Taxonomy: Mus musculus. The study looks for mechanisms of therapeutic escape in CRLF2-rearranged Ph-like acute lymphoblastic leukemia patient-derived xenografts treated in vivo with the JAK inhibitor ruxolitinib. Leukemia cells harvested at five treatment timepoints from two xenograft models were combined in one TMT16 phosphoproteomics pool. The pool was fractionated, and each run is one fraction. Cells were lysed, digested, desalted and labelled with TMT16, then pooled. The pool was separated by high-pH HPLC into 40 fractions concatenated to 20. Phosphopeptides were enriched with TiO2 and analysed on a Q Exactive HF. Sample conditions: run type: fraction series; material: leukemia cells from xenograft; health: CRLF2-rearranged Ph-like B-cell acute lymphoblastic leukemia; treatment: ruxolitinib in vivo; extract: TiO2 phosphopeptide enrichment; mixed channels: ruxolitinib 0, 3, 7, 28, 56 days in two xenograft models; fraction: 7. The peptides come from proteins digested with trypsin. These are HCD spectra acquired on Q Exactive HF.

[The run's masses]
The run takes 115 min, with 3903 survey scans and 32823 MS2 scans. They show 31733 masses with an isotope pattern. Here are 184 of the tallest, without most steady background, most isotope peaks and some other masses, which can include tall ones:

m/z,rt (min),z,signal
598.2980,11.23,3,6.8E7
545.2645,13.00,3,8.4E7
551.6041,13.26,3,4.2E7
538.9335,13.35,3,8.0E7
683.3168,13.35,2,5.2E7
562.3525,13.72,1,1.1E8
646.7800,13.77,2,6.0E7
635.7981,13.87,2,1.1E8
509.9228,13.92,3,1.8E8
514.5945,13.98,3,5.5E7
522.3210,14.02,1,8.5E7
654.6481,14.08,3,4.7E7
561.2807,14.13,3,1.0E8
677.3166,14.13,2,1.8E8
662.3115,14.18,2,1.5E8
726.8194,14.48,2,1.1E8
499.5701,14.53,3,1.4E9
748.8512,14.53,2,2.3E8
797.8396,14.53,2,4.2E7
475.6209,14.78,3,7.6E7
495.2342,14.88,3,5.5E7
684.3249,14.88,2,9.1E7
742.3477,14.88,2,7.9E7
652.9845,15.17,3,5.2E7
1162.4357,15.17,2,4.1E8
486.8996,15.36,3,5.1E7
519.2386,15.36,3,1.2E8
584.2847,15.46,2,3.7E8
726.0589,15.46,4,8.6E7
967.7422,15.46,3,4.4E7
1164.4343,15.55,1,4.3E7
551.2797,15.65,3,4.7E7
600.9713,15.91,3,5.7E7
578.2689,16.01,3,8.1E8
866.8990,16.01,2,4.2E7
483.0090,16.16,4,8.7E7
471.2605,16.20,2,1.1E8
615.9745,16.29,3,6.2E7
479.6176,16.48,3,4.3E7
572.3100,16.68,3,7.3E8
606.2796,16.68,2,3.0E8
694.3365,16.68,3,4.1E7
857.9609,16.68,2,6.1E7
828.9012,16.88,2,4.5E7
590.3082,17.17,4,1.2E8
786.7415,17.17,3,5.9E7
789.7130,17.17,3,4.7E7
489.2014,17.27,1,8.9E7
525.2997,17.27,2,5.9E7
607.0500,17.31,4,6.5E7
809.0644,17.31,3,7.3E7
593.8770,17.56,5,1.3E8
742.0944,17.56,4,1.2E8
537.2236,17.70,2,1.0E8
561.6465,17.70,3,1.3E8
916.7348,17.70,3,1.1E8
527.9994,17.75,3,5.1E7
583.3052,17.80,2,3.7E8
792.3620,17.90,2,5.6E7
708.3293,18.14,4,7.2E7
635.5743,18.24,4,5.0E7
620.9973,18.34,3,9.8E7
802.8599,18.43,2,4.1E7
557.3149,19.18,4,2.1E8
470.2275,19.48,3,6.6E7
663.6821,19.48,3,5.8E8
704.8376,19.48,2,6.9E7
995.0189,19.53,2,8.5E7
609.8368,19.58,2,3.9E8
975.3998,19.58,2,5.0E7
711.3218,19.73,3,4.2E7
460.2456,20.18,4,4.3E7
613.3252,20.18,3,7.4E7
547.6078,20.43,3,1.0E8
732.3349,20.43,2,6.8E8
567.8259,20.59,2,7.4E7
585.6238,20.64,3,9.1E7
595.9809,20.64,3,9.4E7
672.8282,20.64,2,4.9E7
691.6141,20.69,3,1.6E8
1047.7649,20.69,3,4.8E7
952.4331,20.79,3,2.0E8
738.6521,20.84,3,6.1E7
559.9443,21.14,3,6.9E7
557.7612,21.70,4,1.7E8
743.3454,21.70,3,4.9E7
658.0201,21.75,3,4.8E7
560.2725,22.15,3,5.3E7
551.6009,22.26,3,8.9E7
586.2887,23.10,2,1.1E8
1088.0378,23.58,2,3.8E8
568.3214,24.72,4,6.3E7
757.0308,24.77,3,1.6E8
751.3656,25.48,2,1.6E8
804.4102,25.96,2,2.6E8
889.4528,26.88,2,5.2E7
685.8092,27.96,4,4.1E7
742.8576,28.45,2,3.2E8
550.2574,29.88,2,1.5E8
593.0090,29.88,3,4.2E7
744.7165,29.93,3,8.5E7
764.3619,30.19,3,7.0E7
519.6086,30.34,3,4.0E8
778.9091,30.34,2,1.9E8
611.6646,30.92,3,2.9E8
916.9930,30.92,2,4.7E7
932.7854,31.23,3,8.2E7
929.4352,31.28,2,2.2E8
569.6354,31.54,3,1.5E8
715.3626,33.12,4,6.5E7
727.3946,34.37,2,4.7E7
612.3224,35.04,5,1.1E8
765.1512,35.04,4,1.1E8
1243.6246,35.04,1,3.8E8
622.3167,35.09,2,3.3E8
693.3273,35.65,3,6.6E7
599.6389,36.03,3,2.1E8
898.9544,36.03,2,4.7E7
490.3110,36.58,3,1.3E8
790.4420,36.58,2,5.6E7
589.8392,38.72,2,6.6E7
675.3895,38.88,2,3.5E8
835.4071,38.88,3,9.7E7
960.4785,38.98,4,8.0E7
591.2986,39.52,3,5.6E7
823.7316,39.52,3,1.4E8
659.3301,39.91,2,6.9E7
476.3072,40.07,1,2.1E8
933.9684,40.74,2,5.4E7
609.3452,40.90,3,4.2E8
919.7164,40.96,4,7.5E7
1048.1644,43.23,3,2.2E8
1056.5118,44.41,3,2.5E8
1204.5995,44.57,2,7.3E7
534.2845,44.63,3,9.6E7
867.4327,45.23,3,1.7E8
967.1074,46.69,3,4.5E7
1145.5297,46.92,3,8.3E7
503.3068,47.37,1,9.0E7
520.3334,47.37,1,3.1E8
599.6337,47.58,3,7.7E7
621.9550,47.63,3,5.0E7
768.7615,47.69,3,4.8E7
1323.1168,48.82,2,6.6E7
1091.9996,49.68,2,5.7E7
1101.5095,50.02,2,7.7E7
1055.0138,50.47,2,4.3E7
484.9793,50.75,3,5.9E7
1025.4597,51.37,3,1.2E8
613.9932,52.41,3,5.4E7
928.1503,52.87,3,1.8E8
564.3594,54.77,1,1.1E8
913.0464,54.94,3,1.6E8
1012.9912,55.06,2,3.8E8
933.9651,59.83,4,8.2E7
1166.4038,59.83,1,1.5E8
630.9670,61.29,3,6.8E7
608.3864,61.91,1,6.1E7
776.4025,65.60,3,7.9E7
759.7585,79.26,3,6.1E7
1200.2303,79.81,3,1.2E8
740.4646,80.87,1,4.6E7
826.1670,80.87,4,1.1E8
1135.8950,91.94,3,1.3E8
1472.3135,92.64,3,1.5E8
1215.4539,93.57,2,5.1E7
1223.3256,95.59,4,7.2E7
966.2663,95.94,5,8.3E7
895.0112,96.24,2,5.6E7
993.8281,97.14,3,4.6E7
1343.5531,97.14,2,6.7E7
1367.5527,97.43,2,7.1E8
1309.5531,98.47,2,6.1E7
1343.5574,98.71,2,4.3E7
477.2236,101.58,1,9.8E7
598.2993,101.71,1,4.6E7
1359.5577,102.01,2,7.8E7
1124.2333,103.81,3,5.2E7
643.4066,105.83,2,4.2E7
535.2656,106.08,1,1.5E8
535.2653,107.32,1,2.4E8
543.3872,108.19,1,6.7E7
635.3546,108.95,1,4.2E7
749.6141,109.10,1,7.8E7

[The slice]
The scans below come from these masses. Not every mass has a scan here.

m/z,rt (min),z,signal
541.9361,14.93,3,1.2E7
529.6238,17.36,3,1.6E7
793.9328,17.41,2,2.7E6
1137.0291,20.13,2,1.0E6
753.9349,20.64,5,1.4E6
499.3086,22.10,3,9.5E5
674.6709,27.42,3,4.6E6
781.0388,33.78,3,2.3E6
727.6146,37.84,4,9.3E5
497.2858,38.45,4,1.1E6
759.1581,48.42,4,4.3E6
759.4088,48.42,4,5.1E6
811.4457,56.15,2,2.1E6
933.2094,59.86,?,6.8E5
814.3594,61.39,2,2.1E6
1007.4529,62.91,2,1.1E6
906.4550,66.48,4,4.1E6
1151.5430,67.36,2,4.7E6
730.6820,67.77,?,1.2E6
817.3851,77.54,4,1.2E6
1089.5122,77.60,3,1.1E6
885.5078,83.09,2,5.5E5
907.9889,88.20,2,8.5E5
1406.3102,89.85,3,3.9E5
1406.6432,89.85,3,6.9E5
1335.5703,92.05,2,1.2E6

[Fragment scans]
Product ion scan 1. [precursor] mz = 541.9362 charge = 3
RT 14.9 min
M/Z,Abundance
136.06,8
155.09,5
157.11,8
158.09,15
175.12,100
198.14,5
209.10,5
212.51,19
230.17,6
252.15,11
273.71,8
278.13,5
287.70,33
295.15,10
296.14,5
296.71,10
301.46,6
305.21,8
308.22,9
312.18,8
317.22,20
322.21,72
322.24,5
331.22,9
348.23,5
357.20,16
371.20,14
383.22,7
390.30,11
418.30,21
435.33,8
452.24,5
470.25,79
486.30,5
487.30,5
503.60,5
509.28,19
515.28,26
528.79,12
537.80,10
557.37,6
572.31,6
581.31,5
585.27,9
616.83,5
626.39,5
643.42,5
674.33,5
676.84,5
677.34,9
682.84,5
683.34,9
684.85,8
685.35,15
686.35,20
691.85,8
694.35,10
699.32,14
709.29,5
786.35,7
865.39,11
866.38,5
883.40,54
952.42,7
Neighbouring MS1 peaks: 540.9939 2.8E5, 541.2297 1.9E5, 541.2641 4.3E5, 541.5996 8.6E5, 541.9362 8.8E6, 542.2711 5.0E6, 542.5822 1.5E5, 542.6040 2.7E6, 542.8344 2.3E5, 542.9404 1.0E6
Best hit: (+304.21)-LRS(+79.97)PSNDSAHR (prob. 0.99)
Assigned peaks:
y(1)-H2O	157.11
y(1)-NH3	158.09
y(1)	175.12
int(AH)	209.10
int(SAH-H2O)	278.13
b(2)^2+	287.70
y(2)-NH3	295.15
int(SAH)	296.14
cleaved tag	305.21
y(2)	312.18
b(3)-H3PO4^2+	322.21
b(3)^2+	371.20
y(3)	383.22
a(1)	390.30
b(1)	418.30
y(4)-H2O	452.24
y(4)	470.25
parent-H3PO4^3+	509.28
b(7)-H3PO4^2+	528.79
b(2)-NH3	557.37
b(8)-H3PO4^2+	572.31
y(5)	585.27
b(3)-H3PO4	643.42
y(6)	699.32
y(7)	786.35
y(8)-H2O	865.39
y(8)-NH3	866.38
y(8)	883.40
y(9)-H3PO4	952.42

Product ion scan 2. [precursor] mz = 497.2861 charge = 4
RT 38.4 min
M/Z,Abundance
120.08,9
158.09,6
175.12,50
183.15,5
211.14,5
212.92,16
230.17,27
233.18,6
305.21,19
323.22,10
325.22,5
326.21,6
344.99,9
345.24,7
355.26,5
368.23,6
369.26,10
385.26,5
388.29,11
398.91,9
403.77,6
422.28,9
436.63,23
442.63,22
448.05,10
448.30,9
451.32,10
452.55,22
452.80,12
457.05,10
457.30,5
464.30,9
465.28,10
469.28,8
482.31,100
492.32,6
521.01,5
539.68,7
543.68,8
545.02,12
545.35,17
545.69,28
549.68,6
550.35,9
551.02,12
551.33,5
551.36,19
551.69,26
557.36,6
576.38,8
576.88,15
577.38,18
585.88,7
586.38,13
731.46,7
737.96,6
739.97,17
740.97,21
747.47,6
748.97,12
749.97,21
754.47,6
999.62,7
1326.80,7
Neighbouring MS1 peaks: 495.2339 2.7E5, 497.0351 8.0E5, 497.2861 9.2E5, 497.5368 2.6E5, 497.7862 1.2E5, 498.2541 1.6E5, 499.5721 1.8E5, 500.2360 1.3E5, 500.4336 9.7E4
Best hit: (+304.21)-K(+304.21)S(+79.97)K(+304.21)S(+79.97)PPLR picked at isotope +1 (prob. 0.99)
Assigned peaks:
y(1)-NH3	158.09
y(1)	175.12
cleaved tag	305.21
y(3)-NH3	368.23
b(1)^2+	369.26
y(3)	385.26
b(2)-H3PO4^2+	403.77
y(4)-H2O	464.30
y(4)-NH3	465.28
y(4)	482.31
y(6)-H3PO4^2+	492.32
y(5)-H3PO4	551.33

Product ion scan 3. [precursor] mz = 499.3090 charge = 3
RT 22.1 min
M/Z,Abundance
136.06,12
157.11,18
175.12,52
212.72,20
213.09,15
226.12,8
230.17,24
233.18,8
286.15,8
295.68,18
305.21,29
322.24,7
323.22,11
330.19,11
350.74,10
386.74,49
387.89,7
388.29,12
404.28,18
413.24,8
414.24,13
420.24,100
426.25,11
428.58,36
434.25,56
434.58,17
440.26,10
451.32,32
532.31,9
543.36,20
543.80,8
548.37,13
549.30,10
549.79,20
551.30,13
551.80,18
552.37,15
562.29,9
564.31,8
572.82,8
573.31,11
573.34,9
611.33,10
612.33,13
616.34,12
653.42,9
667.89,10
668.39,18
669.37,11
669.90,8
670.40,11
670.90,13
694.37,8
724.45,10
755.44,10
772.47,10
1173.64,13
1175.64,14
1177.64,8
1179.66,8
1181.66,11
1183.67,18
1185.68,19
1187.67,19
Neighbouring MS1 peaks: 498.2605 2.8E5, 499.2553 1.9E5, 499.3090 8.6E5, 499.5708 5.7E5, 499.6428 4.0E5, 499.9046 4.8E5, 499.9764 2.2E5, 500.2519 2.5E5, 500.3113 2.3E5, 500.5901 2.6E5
Best hit: (+304.21)-VRPDATTK(+304.21) (prob. 0.99)
Assigned peaks:
cleaved tag	305.21
b(4)^2+	386.74
b(1)	404.28
y(5)^2+	420.24
y(1)	451.32
b(2)-NH3	543.36
y(2)	552.37
y(3)	653.42
y(4)	724.45
b(4)-NH3	755.44
b(4)	772.47

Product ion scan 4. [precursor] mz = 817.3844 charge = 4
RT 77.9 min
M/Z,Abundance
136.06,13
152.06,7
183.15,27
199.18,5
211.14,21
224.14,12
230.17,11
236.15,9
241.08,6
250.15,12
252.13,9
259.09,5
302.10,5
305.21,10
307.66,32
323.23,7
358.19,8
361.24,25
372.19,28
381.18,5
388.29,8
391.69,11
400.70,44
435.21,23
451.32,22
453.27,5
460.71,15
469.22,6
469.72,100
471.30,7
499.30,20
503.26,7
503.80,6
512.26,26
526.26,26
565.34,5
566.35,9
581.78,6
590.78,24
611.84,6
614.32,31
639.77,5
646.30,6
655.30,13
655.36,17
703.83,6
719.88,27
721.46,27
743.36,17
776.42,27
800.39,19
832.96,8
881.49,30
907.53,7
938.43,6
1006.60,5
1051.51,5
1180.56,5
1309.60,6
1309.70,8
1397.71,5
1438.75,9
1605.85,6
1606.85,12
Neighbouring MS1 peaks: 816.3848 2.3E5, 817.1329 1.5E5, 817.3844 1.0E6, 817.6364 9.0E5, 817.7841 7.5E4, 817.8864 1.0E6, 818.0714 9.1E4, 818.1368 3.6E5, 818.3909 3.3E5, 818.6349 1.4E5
Best hit: (+304.21)-GHDEGS(+79.97)S(+79.97)LEEPLIESSEVADNRK(+304.21) (prob. 0.99)
Assigned peaks:
int(PL-CO)	183.15
int(PL)	211.14
int(EE-H2O)	241.08
b(2)^2+	250.15
int(EE)	259.09
int(DEG)	302.10
cleaved tag	305.21
b(3)^2+	307.66
y(3)^2+	361.24
b(4)^2+	372.19
b(5)-H2O^2+	391.69
b(5)^2+	400.70
b(6)-H3PO4^2+	435.21
y(1)	451.32
int(EPLI)	453.27
a(2)	471.30
b(2)	499.30
y(6)^2+	503.80
y(8)^2+	611.84
b(3)	614.32
b(9)-H3PO4^2+	639.77
y(9)^2+	655.36
y(10)^2+	719.88
y(3)	721.46
b(4)	743.36
y(11)^2+	776.42
b(5)	800.39
y(12)^2+	832.96
y(13)^2+	881.49
y(5)	907.53
y(6)	1006.60
y(9)	1309.70
y(10)	1438.75

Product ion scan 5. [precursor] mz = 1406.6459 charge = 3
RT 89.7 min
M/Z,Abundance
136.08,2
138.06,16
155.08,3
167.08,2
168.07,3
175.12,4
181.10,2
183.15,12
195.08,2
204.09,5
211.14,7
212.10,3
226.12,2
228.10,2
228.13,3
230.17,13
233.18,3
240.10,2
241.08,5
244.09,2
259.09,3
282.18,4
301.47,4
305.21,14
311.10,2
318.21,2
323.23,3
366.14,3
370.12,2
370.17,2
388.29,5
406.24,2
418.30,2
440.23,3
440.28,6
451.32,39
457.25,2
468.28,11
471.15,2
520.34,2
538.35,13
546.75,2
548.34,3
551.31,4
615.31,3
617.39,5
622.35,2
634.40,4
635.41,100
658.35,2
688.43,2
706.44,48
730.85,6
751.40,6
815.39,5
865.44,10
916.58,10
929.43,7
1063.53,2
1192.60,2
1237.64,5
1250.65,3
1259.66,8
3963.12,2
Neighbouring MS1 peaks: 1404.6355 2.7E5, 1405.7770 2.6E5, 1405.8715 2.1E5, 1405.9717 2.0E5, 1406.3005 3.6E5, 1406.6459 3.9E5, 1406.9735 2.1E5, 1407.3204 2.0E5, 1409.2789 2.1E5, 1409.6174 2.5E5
Best hit: (+304.21)-YM(+15.99)AENPTAGVVQEEEEDNLEYDS(+79.97)DGNPIAPSK(+304.21) picked at isotope +2 (prob. 0.70); (+304.21)-YM(+15.99)AENPT(+79.97)AGVVQEEEEDNLEYDSDGNPIAPSK(+304.21) picked at isotope +2 (prob. 0.15); (+304.21)-YM(+15.99)AENPTAGVVQEEEEDNLEY(+79.97)DSDGNPIAPSK(+304.21) picked at isotope +2 (prob. 0.05)
The site of the modification is ambiguous.
Assigned peaks, taking the likeliest candidate:
imm(Y)	136.08
int(PI-CO)	183.15
int(PI)	211.14
int(NP)	212.10
int(VQ)	228.13
int(EE-H2O)	241.08
int(EN)	244.09
int(EE)	259.09
int(PIA)	282.18
cleaved tag	305.21
y(3)^2+	318.21
a(1)	440.28
y(1)	451.32
b(1)	468.28
y(2)-H2O	520.34
y(2)	538.35
b(2)-CH4SO	551.31
b(2)	615.31
y(3)-H2O	617.39
b(3)-CH4SO	622.35
y(3)	635.41
a(3)	658.35
y(4)-H2O	688.43
y(4)	706.44
b(4)-CH4SO	751.40
b(4)	815.39
b(5)-CH4SO	865.44
y(6)	916.58
b(5)	929.43
b(7)-CH4SO	1063.53

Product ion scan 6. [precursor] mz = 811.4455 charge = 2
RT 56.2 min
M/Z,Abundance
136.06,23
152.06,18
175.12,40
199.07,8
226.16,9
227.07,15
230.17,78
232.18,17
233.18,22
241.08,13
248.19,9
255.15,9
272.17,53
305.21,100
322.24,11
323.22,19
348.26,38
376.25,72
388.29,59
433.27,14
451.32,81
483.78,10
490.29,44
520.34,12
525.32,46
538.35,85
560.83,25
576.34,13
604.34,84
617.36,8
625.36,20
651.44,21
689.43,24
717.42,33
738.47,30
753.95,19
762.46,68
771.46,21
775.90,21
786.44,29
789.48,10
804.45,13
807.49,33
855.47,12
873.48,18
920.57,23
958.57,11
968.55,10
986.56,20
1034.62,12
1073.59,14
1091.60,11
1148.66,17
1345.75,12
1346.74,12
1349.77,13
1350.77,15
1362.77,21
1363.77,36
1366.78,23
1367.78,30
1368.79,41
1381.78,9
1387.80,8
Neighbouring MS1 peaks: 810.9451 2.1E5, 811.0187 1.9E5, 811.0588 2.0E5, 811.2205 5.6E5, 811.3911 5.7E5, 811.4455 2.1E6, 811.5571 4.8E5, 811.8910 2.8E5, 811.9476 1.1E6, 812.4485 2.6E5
Best hit: (+304.21)-ANNLS(+79.97)SLSK(+304.21) (prob. 0.65); (+304.21)-ANNLSS(+79.97)LSK(+304.21) (prob. 0.35)
The site of the modification is ambiguous.
Assigned peaks, taking the likeliest candidate:
cleaved tag	305.21
a(1)	348.26
b(1)	376.25
y(1)	451.32
b(2)	490.29
y(2)-H2O	520.34
y(2)	538.35
a(3)	576.34
b(3)	604.34
y(3)	651.44
a(4)	689.43
b(4)	717.42
y(4)	738.47
parent-H3PO4^2+	762.46
b(5)-H3PO4	786.44
y(5)-H3PO4	807.49
b(6)-H3PO4	873.48
y(6)-H3PO4	920.57
b(7)-H3PO4	986.56
y(7)-H3PO4	1034.62
b(8)-H3PO4	1073.59
y(8)-H3PO4	1148.66

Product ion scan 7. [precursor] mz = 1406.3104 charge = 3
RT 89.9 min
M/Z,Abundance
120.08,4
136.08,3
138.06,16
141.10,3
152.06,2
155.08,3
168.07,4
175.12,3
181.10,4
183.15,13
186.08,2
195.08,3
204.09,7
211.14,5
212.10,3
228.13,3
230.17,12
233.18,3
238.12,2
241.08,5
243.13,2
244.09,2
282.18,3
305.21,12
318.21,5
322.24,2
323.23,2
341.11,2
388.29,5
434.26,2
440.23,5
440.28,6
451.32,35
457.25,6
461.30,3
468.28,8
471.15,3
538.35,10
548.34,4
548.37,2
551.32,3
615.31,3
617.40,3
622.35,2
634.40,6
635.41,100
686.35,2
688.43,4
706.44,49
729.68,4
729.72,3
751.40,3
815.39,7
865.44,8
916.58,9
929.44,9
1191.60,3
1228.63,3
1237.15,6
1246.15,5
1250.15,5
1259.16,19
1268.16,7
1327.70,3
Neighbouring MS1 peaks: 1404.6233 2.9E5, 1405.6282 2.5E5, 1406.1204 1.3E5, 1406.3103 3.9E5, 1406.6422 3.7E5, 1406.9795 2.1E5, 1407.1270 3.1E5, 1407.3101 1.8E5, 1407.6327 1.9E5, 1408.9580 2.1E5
Best hit: (+304.21)-YM(+15.99)AENPTAGVVQEEEEDNLEYDS(+79.97)DGNPIAPSK(+304.21) picked at isotope +1 (prob. 0.65); (+304.21)-YM(+15.99)AENPT(+79.97)AGVVQEEEEDNLEYDSDGNPIAPSK(+304.21) picked at isotope +1 (prob. 0.15); (+304.21)-YM(+15.99)AENPTAGVVQEEEEDNLEY(+79.97)DSDGNPIAPSK(+304.21) picked at isotope +1 (prob. 0.10)
The site of the modification is ambiguous.
Assigned peaks, taking the likeliest candidate:
imm(Y)	136.08
int(PI-CO)	183.15
int(PI)	211.14
int(NP)	212.10
int(VQ)	228.13
int(LE)	243.13
int(EN)	244.09
int(PIA)	282.18
cleaved tag	305.21
y(3)^2+	318.21
a(1)	440.28
y(1)	451.32
b(1)	468.28
y(2)	538.35
b(2)-CH4SO	551.32
b(2)	615.31
y(3)-H2O	617.40
b(3)-CH4SO	622.35
y(3)	635.41
b(3)	686.35
y(4)-H2O	688.43
y(4)	706.44
b(4)-CH4SO	751.40
b(4)	815.39
b(5)-CH4SO	865.44
y(6)	916.58
b(5)	929.44
b(9)-CH4SO	1191.60

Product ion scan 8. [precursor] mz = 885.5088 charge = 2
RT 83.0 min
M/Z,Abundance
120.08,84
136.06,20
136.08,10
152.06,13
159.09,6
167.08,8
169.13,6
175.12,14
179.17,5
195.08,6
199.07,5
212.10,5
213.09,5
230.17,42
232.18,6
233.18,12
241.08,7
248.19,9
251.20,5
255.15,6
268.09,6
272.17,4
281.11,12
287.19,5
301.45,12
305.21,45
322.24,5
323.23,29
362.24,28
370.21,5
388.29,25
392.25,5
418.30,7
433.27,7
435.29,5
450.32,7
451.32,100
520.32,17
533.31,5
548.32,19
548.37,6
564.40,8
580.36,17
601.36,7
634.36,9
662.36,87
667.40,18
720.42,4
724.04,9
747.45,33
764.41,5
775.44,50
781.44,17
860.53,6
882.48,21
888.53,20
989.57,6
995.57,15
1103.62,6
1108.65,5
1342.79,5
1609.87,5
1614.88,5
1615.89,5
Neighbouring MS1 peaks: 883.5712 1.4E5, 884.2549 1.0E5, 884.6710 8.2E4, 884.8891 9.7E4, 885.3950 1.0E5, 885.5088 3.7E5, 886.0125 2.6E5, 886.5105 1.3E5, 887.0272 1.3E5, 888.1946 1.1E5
Best hit: (+304.21)-GWNILTNSEK(+304.21) (prob. 0.99)
Assigned peaks:
imm(W)	159.09
cleaved tag	305.21
b(1)	362.24
y(1)	451.32
a(2)	520.32
b(2)	548.32
y(2)	580.36
a(3)	634.36
b(3)	662.36
y(3)	667.40
a(4)	747.45
y(4)-NH3	764.41
b(4)	775.44
y(4)	781.44
a(5)	860.53
y(5)	882.48
b(5)	888.53
b(6)	989.57
y(6)	995.57
b(7)	1103.62
y(7)	1108.65

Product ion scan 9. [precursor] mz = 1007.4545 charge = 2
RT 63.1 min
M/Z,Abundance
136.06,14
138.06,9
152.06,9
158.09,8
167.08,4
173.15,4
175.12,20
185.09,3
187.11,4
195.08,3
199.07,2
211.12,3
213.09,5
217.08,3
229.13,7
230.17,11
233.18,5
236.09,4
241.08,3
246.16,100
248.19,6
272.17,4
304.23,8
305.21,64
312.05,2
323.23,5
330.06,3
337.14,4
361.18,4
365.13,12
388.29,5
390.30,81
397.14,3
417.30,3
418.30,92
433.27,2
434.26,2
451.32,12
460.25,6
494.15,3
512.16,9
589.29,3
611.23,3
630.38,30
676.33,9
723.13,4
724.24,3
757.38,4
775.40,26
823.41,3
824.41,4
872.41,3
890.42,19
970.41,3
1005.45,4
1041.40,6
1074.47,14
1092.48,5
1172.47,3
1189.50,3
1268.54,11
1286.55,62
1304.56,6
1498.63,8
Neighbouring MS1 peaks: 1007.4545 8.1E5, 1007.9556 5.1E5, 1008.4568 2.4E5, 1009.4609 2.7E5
Best hit: (+304.21)-IPDPDS(+79.97)DDVSEVDAR (prob. 0.99)
Assigned peaks:
y(1)-NH3	158.09
y(1)	175.12
int(PD-CO)	185.09
int(VS)	187.11
int(SE-H2O)	199.07
int(PD)	213.09
int(SE)	217.08
y(2)-NH3	229.13
y(2)	246.16
cleaved tag	305.21
y(3)	361.18
a(1)	390.30
b(1)	418.30
y(4)	460.25
y(5)	589.29
b(3)	630.38
y(6)	676.33
y(7)-H2O	757.38
y(7)	775.40
y(8)-H2O	872.41
y(8)	890.42
y(9)	1005.45
y(10)-H3PO4	1074.47
y(11)-H3PO4	1189.50
y(12)-H3PO4	1286.55
y(14)-H3PO4	1498.63

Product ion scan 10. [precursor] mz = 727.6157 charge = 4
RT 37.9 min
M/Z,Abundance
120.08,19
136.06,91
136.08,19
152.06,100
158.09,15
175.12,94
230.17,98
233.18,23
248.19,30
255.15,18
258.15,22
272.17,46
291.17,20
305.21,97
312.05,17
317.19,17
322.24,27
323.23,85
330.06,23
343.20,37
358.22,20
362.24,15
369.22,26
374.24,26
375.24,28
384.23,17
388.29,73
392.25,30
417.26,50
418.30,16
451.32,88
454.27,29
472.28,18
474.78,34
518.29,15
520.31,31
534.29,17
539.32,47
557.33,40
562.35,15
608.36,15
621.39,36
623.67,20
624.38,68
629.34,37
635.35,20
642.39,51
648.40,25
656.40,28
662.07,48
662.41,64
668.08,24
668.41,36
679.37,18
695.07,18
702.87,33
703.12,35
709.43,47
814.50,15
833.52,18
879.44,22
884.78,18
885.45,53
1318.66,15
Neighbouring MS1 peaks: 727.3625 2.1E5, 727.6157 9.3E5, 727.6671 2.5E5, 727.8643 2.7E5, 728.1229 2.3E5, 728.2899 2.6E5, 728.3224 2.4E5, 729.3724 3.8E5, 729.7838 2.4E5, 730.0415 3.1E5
Best hit: (+304.21)-SSSFSEEK(+304.21)GES(+79.97)DDEK(+304.21)PR picked at isotope +1 (prob. 0.20); (+304.21)-SSS(+79.97)FSEEK(+304.21)GESDDEK(+304.21)PR picked at isotope +1 (prob. 0.15); (+304.21)-SS(+79.97)SFSEEK(+304.21)GESDDEK(+304.21)PR picked at isotope +1 (prob. 0.15); other (prob. 0.50)
The site of the modification is ambiguous.
Assigned peaks, taking the likeliest candidate:
imm(F)	120.08
y(1)-NH3	158.09
y(1)	175.12
y(2)-NH3	255.15
y(2)	272.17
cleaved tag	305.21
b(1)	392.25
y(4)^2+	417.26
y(5)^2+	474.78
parent-H3PO4^4+	702.87
parent-H3PO4^4+ isotope	703.12
y(4)	833.52
y(9)-H3PO4	1318.66

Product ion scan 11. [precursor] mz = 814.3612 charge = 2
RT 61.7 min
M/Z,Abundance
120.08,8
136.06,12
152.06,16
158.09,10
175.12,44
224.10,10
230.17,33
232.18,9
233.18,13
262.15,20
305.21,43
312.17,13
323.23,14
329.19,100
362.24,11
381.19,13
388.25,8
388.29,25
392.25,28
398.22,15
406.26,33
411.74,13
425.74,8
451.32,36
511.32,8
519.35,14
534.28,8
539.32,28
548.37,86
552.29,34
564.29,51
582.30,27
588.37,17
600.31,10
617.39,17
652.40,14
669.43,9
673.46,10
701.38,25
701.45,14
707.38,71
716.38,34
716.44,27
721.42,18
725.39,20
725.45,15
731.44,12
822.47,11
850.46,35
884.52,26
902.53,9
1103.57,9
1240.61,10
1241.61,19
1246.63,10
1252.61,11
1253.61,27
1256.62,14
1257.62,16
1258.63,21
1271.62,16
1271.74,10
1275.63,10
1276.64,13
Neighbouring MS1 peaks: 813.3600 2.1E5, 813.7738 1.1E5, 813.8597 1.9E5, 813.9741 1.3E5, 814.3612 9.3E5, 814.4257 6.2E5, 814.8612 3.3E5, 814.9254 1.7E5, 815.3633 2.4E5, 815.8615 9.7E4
Best hit: (+304.21)-SFLS(+79.97)EPSS(+79.97)PGR (prob. 0.95)
Assigned peaks:
imm(F)	120.08
y(1)-NH3	158.09
y(1)	175.12
cleaved tag	305.21
y(3)-NH3	312.17
y(3)	329.19
b(1)	392.25
y(4)-H3PO4	398.22
a(2)	511.32
b(2)	539.32
y(6)-H3PO4	582.30
b(3)	652.40
b(4)-H3PO4	721.42
b(5)-H3PO4	850.46

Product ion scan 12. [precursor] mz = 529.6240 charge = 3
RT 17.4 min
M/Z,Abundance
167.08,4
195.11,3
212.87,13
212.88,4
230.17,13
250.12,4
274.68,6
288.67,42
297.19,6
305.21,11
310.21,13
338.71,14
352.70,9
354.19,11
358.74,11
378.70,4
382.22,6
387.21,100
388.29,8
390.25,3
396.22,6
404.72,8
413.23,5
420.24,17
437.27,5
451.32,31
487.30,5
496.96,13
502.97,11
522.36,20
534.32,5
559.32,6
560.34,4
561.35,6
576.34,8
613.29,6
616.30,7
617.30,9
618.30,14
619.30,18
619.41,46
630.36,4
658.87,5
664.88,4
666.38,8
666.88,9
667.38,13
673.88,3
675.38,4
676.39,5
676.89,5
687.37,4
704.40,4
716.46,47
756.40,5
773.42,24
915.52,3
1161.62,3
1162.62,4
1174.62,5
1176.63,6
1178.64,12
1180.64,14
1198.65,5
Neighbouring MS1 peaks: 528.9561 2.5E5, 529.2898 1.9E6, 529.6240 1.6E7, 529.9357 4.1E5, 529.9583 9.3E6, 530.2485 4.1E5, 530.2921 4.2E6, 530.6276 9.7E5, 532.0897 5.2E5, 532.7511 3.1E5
Best hit: (+304.21)-DRQS(+79.97)PPAK(+304.21) (prob. 0.99)
Assigned peaks:
int(PP)	195.11
b(2)^2+	288.67
cleaved tag	305.21
y(3)^2+	310.21
b(3)^2+	352.70
y(4)^2+	358.74
b(4)-H3PO4^2+	387.21
b(1)	420.24
y(1)	451.32
parent-H3PO4^3+	496.96
y(2)	522.36
b(2)-NH3	559.32
b(2)	576.34
y(3)	619.41
b(3)-NH3	687.37
b(3)	704.40
y(4)	716.46
b(4)-H3PO4	773.42

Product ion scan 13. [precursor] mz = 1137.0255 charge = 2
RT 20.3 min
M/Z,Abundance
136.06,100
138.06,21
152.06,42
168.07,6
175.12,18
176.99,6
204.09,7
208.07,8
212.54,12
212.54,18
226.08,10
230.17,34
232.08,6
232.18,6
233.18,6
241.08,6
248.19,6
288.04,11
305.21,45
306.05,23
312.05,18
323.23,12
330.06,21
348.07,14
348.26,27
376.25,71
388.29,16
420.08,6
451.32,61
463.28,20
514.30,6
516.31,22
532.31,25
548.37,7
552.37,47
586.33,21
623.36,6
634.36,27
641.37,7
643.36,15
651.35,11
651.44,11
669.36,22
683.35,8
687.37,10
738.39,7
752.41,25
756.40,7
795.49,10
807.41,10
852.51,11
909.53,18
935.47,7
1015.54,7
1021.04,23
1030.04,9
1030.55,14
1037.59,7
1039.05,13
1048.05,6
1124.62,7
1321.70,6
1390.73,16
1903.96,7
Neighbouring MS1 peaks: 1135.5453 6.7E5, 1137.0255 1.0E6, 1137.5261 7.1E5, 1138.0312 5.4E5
Best hit: (+304.21)-ASSHS(+79.97)S(+79.97)QSQGGGSVTK(+304.21) (prob. 0.90)
Assigned peaks:
cleaved tag	305.21
a(1)	348.26
b(1)	376.25
y(1)	451.32
b(2)	463.28
b(3)-H2O	532.31
y(2)	552.37
y(3)	651.44
b(4)-H2O	669.36
b(4)	687.37
b(5)-H3PO4	756.40
y(5)	795.49
y(6)	852.51
y(7)	909.53
y(8)	1037.59
y(9)	1124.62
y(11)-H3PO4	1321.70

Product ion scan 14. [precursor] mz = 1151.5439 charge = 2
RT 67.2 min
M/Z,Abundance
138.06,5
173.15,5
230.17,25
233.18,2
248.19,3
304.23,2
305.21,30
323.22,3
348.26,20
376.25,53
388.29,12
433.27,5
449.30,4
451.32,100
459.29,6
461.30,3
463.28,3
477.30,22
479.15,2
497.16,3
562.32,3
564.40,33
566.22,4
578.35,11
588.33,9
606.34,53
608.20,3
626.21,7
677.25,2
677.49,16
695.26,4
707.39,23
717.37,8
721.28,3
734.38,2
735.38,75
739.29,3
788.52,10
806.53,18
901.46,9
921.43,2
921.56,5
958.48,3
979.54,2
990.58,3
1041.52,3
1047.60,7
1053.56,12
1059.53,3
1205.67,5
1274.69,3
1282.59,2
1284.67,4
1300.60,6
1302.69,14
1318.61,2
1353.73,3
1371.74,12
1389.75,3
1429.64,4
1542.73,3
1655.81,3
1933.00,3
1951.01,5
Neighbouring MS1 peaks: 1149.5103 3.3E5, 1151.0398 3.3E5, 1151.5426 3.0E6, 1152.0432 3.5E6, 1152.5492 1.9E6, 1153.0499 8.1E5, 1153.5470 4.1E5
Best hit: (+304.21)-ATEEPS(+79.97)GTGS(+79.97)DELIK(+304.21) (prob. 0.98)
Assigned peaks:
cleaved tag	305.21
a(1)	348.26
b(1)	376.25
a(2)	449.30
y(1)	451.32
b(2)-H2O	459.29
b(2)	477.30
y(2)	564.40
a(3)	578.35
b(3)-H2O	588.33
b(3)	606.34
y(3)	677.49
a(4)	707.39
b(4)-H2O	717.37
b(4)	735.38
y(4)-H2O	788.52
y(4)	806.53
b(6)-H3PO4	901.46
y(5)	921.56
b(7)-H3PO4	958.48
y(6)-H3PO4	990.58
y(7)-H3PO4	1047.60
b(8)-H3PO4	1059.53
y(9)-H3PO4	1205.67

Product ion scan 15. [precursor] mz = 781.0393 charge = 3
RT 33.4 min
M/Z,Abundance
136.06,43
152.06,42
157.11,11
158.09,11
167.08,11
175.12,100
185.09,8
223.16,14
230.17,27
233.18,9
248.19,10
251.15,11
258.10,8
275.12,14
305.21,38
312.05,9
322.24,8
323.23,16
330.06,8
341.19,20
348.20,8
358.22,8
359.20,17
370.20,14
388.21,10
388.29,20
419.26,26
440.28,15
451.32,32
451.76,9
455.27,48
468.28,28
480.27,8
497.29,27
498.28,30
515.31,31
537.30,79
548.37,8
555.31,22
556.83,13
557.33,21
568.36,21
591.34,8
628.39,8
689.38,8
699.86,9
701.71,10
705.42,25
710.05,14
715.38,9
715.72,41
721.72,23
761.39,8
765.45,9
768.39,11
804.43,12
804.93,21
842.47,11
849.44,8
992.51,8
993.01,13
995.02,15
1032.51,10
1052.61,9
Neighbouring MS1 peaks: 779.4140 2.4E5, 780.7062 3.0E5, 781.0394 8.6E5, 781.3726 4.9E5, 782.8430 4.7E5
Best hit: (+304.21)-YS(+79.97)PSQNS(+79.97)PIHHIPSRR picked at isotope +1 (prob. 0.70); (+304.21)-YSPS(+79.97)QNS(+79.97)PIHHIPSRR picked at isotope +1 (prob. 0.30)
The site of the modification is ambiguous.
Assigned peaks, taking the likeliest candidate:
y(1)-H2O	157.11
y(1)-NH3	158.09
y(1)	175.12
cleaved tag	305.21
int(PSR)	341.19
int(PIH)	348.20
int(IHH)	388.21
a(1)	440.28
y(7)^2+	451.76
b(1)	468.28
y(4)-H2O	497.29
y(4)-NH3	498.28
y(4)	515.31
b(2)-H3PO4	537.30
y(9)^2+	556.83
y(9)^2+ isotope	557.33
y(10)-H3PO4^2+	591.34
y(5)	628.39
y(6)	765.45
y(14)-H3PO4^2+	804.43
y(14)-H3PO4^2+ isotope	804.93
b(5)-H3PO4	849.44

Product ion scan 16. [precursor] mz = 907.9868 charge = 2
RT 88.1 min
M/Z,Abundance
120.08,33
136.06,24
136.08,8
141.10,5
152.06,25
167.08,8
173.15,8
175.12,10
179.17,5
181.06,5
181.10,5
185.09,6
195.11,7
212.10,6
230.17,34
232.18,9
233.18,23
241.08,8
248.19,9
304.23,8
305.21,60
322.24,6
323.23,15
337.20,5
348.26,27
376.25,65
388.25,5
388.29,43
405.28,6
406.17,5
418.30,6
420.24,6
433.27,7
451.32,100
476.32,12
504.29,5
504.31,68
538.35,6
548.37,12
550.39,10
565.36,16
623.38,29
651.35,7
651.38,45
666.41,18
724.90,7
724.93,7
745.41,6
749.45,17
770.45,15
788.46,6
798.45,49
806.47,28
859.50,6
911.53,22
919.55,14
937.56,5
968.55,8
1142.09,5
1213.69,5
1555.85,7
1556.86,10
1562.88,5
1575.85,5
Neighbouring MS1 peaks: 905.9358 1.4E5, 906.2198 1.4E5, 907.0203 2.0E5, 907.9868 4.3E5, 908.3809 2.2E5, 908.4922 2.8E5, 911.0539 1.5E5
Best hit: (+304.21)-AQFFLGT(+79.97)TNK(+304.21) (prob. 0.98)
Assigned peaks:
imm(F)	120.08
cleaved tag	305.21
a(1)	348.26
b(1)	376.25
y(1)	451.32
a(2)	476.32
b(2)	504.31
y(2)	565.36
a(3)	623.38
b(3)	651.38
y(3)	666.41
y(4)-H3PO4	749.45
a(4)	770.45
b(4)	798.45
y(5)-H3PO4	806.47
b(5)	911.53
y(6)-H3PO4	919.55
b(6)	968.55
y(8)-H3PO4	1213.69

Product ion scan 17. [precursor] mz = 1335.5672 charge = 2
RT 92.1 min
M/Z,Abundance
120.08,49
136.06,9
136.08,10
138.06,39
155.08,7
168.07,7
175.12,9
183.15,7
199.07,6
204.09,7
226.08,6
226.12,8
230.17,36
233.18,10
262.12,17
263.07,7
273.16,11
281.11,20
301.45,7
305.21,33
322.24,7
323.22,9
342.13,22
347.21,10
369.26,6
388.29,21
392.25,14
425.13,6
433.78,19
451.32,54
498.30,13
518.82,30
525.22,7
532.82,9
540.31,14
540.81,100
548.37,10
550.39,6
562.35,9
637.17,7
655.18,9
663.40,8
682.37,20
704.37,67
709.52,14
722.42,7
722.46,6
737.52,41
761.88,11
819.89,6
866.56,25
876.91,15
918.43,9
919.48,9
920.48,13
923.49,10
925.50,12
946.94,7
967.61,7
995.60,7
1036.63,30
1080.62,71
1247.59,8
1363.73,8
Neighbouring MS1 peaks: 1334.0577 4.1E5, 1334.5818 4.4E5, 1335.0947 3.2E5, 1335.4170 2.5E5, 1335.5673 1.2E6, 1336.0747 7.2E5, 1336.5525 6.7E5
Best hit: no confident match

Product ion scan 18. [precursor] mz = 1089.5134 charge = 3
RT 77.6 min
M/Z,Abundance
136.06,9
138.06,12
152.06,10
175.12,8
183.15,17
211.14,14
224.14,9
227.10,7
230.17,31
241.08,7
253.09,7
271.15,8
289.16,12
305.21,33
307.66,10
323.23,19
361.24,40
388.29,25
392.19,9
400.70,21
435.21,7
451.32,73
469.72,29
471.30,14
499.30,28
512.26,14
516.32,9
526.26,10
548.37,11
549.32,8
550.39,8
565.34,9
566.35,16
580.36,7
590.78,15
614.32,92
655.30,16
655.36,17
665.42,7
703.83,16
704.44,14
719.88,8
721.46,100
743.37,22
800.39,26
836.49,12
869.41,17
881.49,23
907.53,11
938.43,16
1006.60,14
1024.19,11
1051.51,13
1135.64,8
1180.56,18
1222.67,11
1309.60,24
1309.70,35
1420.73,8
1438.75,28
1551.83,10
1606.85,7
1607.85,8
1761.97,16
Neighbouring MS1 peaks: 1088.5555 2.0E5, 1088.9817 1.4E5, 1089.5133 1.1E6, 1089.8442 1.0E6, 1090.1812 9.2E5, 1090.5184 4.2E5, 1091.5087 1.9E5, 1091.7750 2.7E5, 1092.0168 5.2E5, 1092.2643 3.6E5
Same neutral mass as scan 4, at another charge and at about the same time. Recurring here: that scan's y(3)^2+, y(5), y(6), y(9), y(9)^2+, y(10), y(10)^2+ and y(13)^2+.
Best hit: (+304.21)-GHDEGS(+79.97)S(+79.97)LEEPLIESSEVADNRK(+304.21) (prob. 0.99)
Assigned peaks:
int(PL-CO)	183.15
int(PL)	211.14
int(EP)	227.10
int(HD)	253.09
int(NR)	271.15
cleaved tag	305.21
b(3)^2+	307.66
y(3)^2+	361.24
b(5)^2+	400.70
b(6)-H3PO4^2+	435.21
y(1)	451.32
a(2)	471.30
b(2)	499.30
b(3)	614.32
y(9)^2+	655.36
y(3)-NH3	704.44
y(10)^2+	719.88
y(3)	721.46
b(4)	743.37
b(5)	800.39
y(4)	836.49
b(6)-H3PO4	869.41
y(13)^2+	881.49
y(5)	907.53
y(6)	1006.60
y(7)	1135.64
y(8)	1222.67
y(9)	1309.70
y(10)-H2O	1420.73
y(10)	1438.75
y(11)	1551.83
y(13)	1761.97

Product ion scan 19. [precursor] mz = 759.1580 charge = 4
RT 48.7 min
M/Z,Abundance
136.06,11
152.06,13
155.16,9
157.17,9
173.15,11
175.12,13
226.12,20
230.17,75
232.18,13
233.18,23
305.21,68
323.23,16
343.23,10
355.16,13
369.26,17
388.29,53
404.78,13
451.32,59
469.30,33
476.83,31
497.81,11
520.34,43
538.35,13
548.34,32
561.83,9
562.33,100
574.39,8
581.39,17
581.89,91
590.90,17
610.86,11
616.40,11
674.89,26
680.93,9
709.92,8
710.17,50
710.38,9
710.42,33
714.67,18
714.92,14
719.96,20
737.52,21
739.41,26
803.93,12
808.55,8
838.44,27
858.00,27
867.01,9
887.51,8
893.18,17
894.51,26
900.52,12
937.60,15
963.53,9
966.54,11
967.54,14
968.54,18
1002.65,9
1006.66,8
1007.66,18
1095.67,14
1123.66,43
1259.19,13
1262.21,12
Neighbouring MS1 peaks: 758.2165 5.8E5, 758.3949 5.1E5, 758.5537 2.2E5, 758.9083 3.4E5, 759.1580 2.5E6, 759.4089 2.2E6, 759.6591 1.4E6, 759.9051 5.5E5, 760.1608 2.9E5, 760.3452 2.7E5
Best hit: (+304.21)-K(+304.21)AEGEPQEES(+79.97)PLK(+304.21)S(+79.97)K(+304.21) (prob. 0.99)
Assigned peaks:
int(PQ)	226.12
cleaved tag	305.21
int(EPQ)	355.16
b(1)^2+	369.26
b(2)^2+	404.78
y(1)	451.32
b(3)^2+	469.30
y(3)-H3PO4^2+	476.83
b(4)^2+	497.81
y(2)-H3PO4	520.34
b(5)^2+	562.33
y(5)-H3PO4^2+	581.89
b(6)^2+	610.86
b(7)^2+	674.89
b(1)	737.52
b(8)^2+	739.41
b(9)^2+	803.93
b(2)	808.55
b(10)-H3PO4^2+	838.44
b(3)	937.60
a(5)	1095.67
b(5)	1123.66

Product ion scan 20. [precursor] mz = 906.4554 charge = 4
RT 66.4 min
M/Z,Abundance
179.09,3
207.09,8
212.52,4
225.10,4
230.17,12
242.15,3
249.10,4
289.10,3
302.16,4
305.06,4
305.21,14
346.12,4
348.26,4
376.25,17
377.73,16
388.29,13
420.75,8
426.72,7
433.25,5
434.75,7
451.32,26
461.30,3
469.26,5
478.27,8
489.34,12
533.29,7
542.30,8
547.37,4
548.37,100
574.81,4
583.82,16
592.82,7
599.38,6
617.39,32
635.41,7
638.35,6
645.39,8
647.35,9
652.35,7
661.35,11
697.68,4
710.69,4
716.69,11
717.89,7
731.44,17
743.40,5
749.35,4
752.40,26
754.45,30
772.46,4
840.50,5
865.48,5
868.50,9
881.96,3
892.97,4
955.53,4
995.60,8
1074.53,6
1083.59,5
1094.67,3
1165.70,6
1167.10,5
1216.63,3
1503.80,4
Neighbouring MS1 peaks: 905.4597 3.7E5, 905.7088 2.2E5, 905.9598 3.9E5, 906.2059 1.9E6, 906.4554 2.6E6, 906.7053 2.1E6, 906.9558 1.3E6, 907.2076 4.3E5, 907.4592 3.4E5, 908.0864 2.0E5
Best hit: (+304.21)-AIQNHSQTHLS(+79.97)PTTC(+57.02)QGIAVLQHS(+79.97)PK(+304.21) picked at isotope +1 (prob. 0.95)
Assigned peaks:
int(HS-H2O)	207.09
int(HS)	225.10
int(IQ)	242.15
int(C(+57.02)Q)	289.10
int(HS(+79.97))	305.06
cleaved tag	305.21
int(C(+57.02)QG)	346.12
a(1)	348.26
b(1)	376.25
y(4)-H3PO4^2+	377.73
y(4)^2+	426.72
b(5)^2+	434.75
y(1)	451.32
b(6)-H2O^2+	469.26
b(6)^2+	478.27
b(2)	489.34
b(7)-H2O^2+	533.29
b(7)^2+	542.30
y(2)	548.37
b(8)-H2O^2+	583.82
b(8)^2+	592.82
b(3)-H2O	599.38
b(3)	617.39
b(9)-H2O^2+	652.35
b(9)^2+	661.35
b(10)^2+	717.89
b(4)	731.44
b(17)^3+	749.35
b(11)-H3PO4^2+	752.40
y(4)-H3PO4	754.45
a(5)	840.50
b(5)	868.50
b(6)	955.53
y(6)-H3PO4	995.60
b(17)-H3PO4^2+	1074.53
b(7)	1083.59
y(7)-H3PO4	1094.67
y(8)-H3PO4	1165.70
b(11)-H3PO4	1503.80

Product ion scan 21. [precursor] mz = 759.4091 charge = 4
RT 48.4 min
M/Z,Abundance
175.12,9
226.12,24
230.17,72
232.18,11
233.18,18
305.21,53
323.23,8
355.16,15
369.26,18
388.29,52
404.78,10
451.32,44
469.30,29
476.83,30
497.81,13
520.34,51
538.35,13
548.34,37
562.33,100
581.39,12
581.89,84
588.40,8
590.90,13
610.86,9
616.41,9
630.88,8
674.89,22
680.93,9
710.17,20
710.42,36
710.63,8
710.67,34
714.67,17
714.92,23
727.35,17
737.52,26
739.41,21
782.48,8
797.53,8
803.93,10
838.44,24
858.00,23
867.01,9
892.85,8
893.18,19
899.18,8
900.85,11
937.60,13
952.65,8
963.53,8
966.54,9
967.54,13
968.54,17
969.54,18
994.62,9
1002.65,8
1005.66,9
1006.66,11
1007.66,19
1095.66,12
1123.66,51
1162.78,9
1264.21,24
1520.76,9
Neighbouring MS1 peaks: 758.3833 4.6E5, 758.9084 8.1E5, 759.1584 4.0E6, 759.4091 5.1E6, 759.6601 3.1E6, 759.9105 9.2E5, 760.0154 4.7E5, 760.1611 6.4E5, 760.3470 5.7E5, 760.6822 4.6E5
Best hit: (+304.21)-K(+304.21)AEGEPQEES(+79.97)PLK(+304.21)S(+79.97)K(+304.21) picked at isotope +1 (prob. 0.99)
Assigned peaks:
int(PQ)	226.12
cleaved tag	305.21
int(EPQ)	355.16
b(1)^2+	369.26
b(2)^2+	404.78
y(1)	451.32
b(3)^2+	469.30
y(3)-H3PO4^2+	476.83
b(4)^2+	497.81
y(2)-H3PO4	520.34
b(5)^2+	562.33
y(5)-H3PO4^2+	581.89
b(6)^2+	610.86
y(5)^2+	630.88
b(7)^2+	674.89
b(1)	737.52
b(8)^2+	739.41
b(9)^2+	803.93
b(10)-H3PO4^2+	838.44
b(3)	937.60
y(3)-H3PO4	952.65
b(4)	994.62
a(5)	1095.66
b(5)	1123.66
y(5)-H3PO4	1162.78

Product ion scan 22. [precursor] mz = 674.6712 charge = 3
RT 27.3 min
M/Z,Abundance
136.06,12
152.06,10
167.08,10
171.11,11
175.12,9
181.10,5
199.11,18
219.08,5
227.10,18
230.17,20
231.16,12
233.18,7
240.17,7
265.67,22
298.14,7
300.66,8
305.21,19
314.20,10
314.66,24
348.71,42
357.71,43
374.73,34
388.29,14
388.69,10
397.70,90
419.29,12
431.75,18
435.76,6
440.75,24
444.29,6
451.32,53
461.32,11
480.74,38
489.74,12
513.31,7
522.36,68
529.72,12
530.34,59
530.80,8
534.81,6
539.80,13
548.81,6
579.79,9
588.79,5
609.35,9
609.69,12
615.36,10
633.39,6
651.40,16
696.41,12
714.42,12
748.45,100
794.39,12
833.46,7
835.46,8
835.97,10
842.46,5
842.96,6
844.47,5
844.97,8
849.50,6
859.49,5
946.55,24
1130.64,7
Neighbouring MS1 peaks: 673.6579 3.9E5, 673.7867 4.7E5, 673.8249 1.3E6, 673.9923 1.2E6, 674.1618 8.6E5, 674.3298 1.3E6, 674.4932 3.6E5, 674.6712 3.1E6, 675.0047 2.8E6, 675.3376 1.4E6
Best hit: (+304.21)-RS(+79.97)PS(+79.97)PSPTPEAK(+304.21) (prob. 0.80); (+304.21)-RS(+79.97)PSPS(+79.97)PTPEAK(+304.21) (prob. 0.20)
The site of the modification is ambiguous.
Assigned peaks, taking the likeliest candidate:
int(PT-CO)	171.11
int(PT-H2O)	181.10
int(PT)	199.11
int(PE)	227.10
b(1)^2+	231.16
b(2)-H3PO4^2+	265.67
int(PEA)	298.14
cleaved tag	305.21
b(3)-H3PO4^2+	314.20
b(2)^2+	314.66
y(4)^2+	374.73
b(4)-H3PO4^2+	397.70
y(1)	451.32
b(1)	461.32
b(6)-H3PO4^2+	489.74
y(2)	522.36
b(6)-H2O^2+	529.72
b(2)-H3PO4	530.34
b(8)-H3PO4^2+	588.79
y(3)-H2O	633.39
y(3)	651.40
y(4)	748.45
b(4)-H3PO4	794.39
y(5)	849.50
y(6)	946.55
y(8)	1130.64

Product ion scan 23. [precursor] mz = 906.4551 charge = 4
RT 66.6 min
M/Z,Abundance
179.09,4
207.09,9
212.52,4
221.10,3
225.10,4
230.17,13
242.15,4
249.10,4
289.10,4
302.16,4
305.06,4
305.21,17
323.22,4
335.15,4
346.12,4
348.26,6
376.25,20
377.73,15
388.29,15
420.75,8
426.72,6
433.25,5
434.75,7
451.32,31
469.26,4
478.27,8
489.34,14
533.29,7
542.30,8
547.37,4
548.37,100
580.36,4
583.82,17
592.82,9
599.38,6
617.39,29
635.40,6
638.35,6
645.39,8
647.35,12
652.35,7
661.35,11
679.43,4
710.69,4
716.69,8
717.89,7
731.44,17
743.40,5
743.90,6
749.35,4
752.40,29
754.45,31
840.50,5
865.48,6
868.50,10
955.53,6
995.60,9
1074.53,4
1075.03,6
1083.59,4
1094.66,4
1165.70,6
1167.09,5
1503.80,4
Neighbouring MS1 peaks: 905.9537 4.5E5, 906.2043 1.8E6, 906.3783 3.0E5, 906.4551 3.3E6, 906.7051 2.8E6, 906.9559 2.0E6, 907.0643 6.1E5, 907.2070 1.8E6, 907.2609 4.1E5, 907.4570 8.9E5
Best hit: (+304.21)-AIQNHSQTHLS(+79.97)PTTC(+57.02)QGIAVLQHS(+79.97)PK(+304.21) picked at isotope +1 (prob. 0.95)
Assigned peaks:
int(HS-H2O)	207.09
int(HS)	225.10
int(IQ)	242.15
int(C(+57.02)Q)	289.10
int(HS(+79.97))	305.06
cleaved tag	305.21
int(C(+57.02)QG)	346.12
a(1)	348.26
b(1)	376.25
y(4)-H3PO4^2+	377.73
y(4)^2+	426.72
b(5)^2+	434.75
y(1)	451.32
b(6)-H2O^2+	469.26
b(6)^2+	478.27
b(2)	489.34
b(7)-H2O^2+	533.29
b(7)^2+	542.30
y(2)	548.37
b(8)-H2O^2+	583.82
b(8)^2+	592.82
b(3)-H2O	599.38
b(3)	617.39
b(9)-H2O^2+	652.35
b(9)^2+	661.35
b(10)^2+	717.89
b(4)	731.44
b(17)^3+	749.35
b(11)-H3PO4^2+	752.40
y(4)-H3PO4	754.45
a(5)	840.50
b(5)	868.50
b(6)	955.53
y(6)-H3PO4	995.60
b(17)-H3PO4^2+	1074.53
b(17)-H3PO4^2+ isotope	1075.03
b(7)	1083.59
y(7)-H3PO4	1094.66
y(8)-H3PO4	1165.70
b(11)-H3PO4	1503.80

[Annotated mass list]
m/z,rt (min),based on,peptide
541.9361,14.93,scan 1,(+304.21)-LRS(+79.97)PSNDSAHR
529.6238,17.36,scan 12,(+304.21)-DRQS(+79.97)PPAK(+304.21)
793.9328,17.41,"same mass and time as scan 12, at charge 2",(+304.21)-DRQS(+79.97)PPAK(+304.21)
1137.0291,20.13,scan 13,(+304.21)-ASSHS(+79.97)S(+79.97)QSQGGGSVTK(+304.21)
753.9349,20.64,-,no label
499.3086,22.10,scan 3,(+304.21)-VRPDATTK(+304.21)
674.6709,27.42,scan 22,(+304.21)-RS(+79.97)PS(+79.97)PSPTPEAK(+304.21) (site uncertain)
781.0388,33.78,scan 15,(+304.21)-YS(+79.97)PSQNS(+79.97)PIHHIPSRR picked at isotope +1 (site uncertain)
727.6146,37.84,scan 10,(+304.21)-SSSFSEEK(+304.21)GES(+79.97)DDEK(+304.21)PR picked at isotope +1 (only a guess)
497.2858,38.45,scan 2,(+304.21)-K(+304.21)S(+79.97)K(+304.21)S(+79.97)PPLR picked at isotope +1
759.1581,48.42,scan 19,(+304.21)-K(+304.21)AEGEPQEES(+79.97)PLK(+304.21)S(+79.97)K(+304.21)
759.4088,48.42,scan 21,(+304.21)-K(+304.21)AEGEPQEES(+79.97)PLK(+304.21)S(+79.97)K(+304.21) picked at isotope +1
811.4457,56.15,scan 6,(+304.21)-ANNLS(+79.97)SLSK(+304.21) (site uncertain)
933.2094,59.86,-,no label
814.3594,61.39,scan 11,(+304.21)-SFLS(+79.97)EPSS(+79.97)PGR
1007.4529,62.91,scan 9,(+304.21)-IPDPDS(+79.97)DDVSEVDAR
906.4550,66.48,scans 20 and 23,(+304.21)-AIQNHSQTHLS(+79.97)PTTC(+57.02)QGIAVLQHS(+79.97)PK(+304.21) picked at isotope +1
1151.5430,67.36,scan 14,(+304.21)-ATEEPS(+79.97)GTGS(+79.97)DELIK(+304.21)
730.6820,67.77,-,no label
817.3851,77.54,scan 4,(+304.21)-GHDEGS(+79.97)S(+79.97)LEEPLIESSEVADNRK(+304.21)
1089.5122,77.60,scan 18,(+304.21)-GHDEGS(+79.97)S(+79.97)LEEPLIESSEVADNRK(+304.21)
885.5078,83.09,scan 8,(+304.21)-GWNILTNSEK(+304.21)
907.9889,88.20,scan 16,(+304.21)-AQFFLGT(+79.97)TNK(+304.21)
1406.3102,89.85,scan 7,(+304.21)-YM(+15.99)AENPTAGVVQEEEEDNLEYDS(+79.97)DGNPIAPSK(+304.21) picked at isotope +1 (site uncertain)
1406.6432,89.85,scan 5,(+304.21)-YM(+15.99)AENPTAGVVQEEEEDNLEYDS(+79.97)DGNPIAPSK(+304.21) picked at isotope +2 (site uncertain)
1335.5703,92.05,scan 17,no label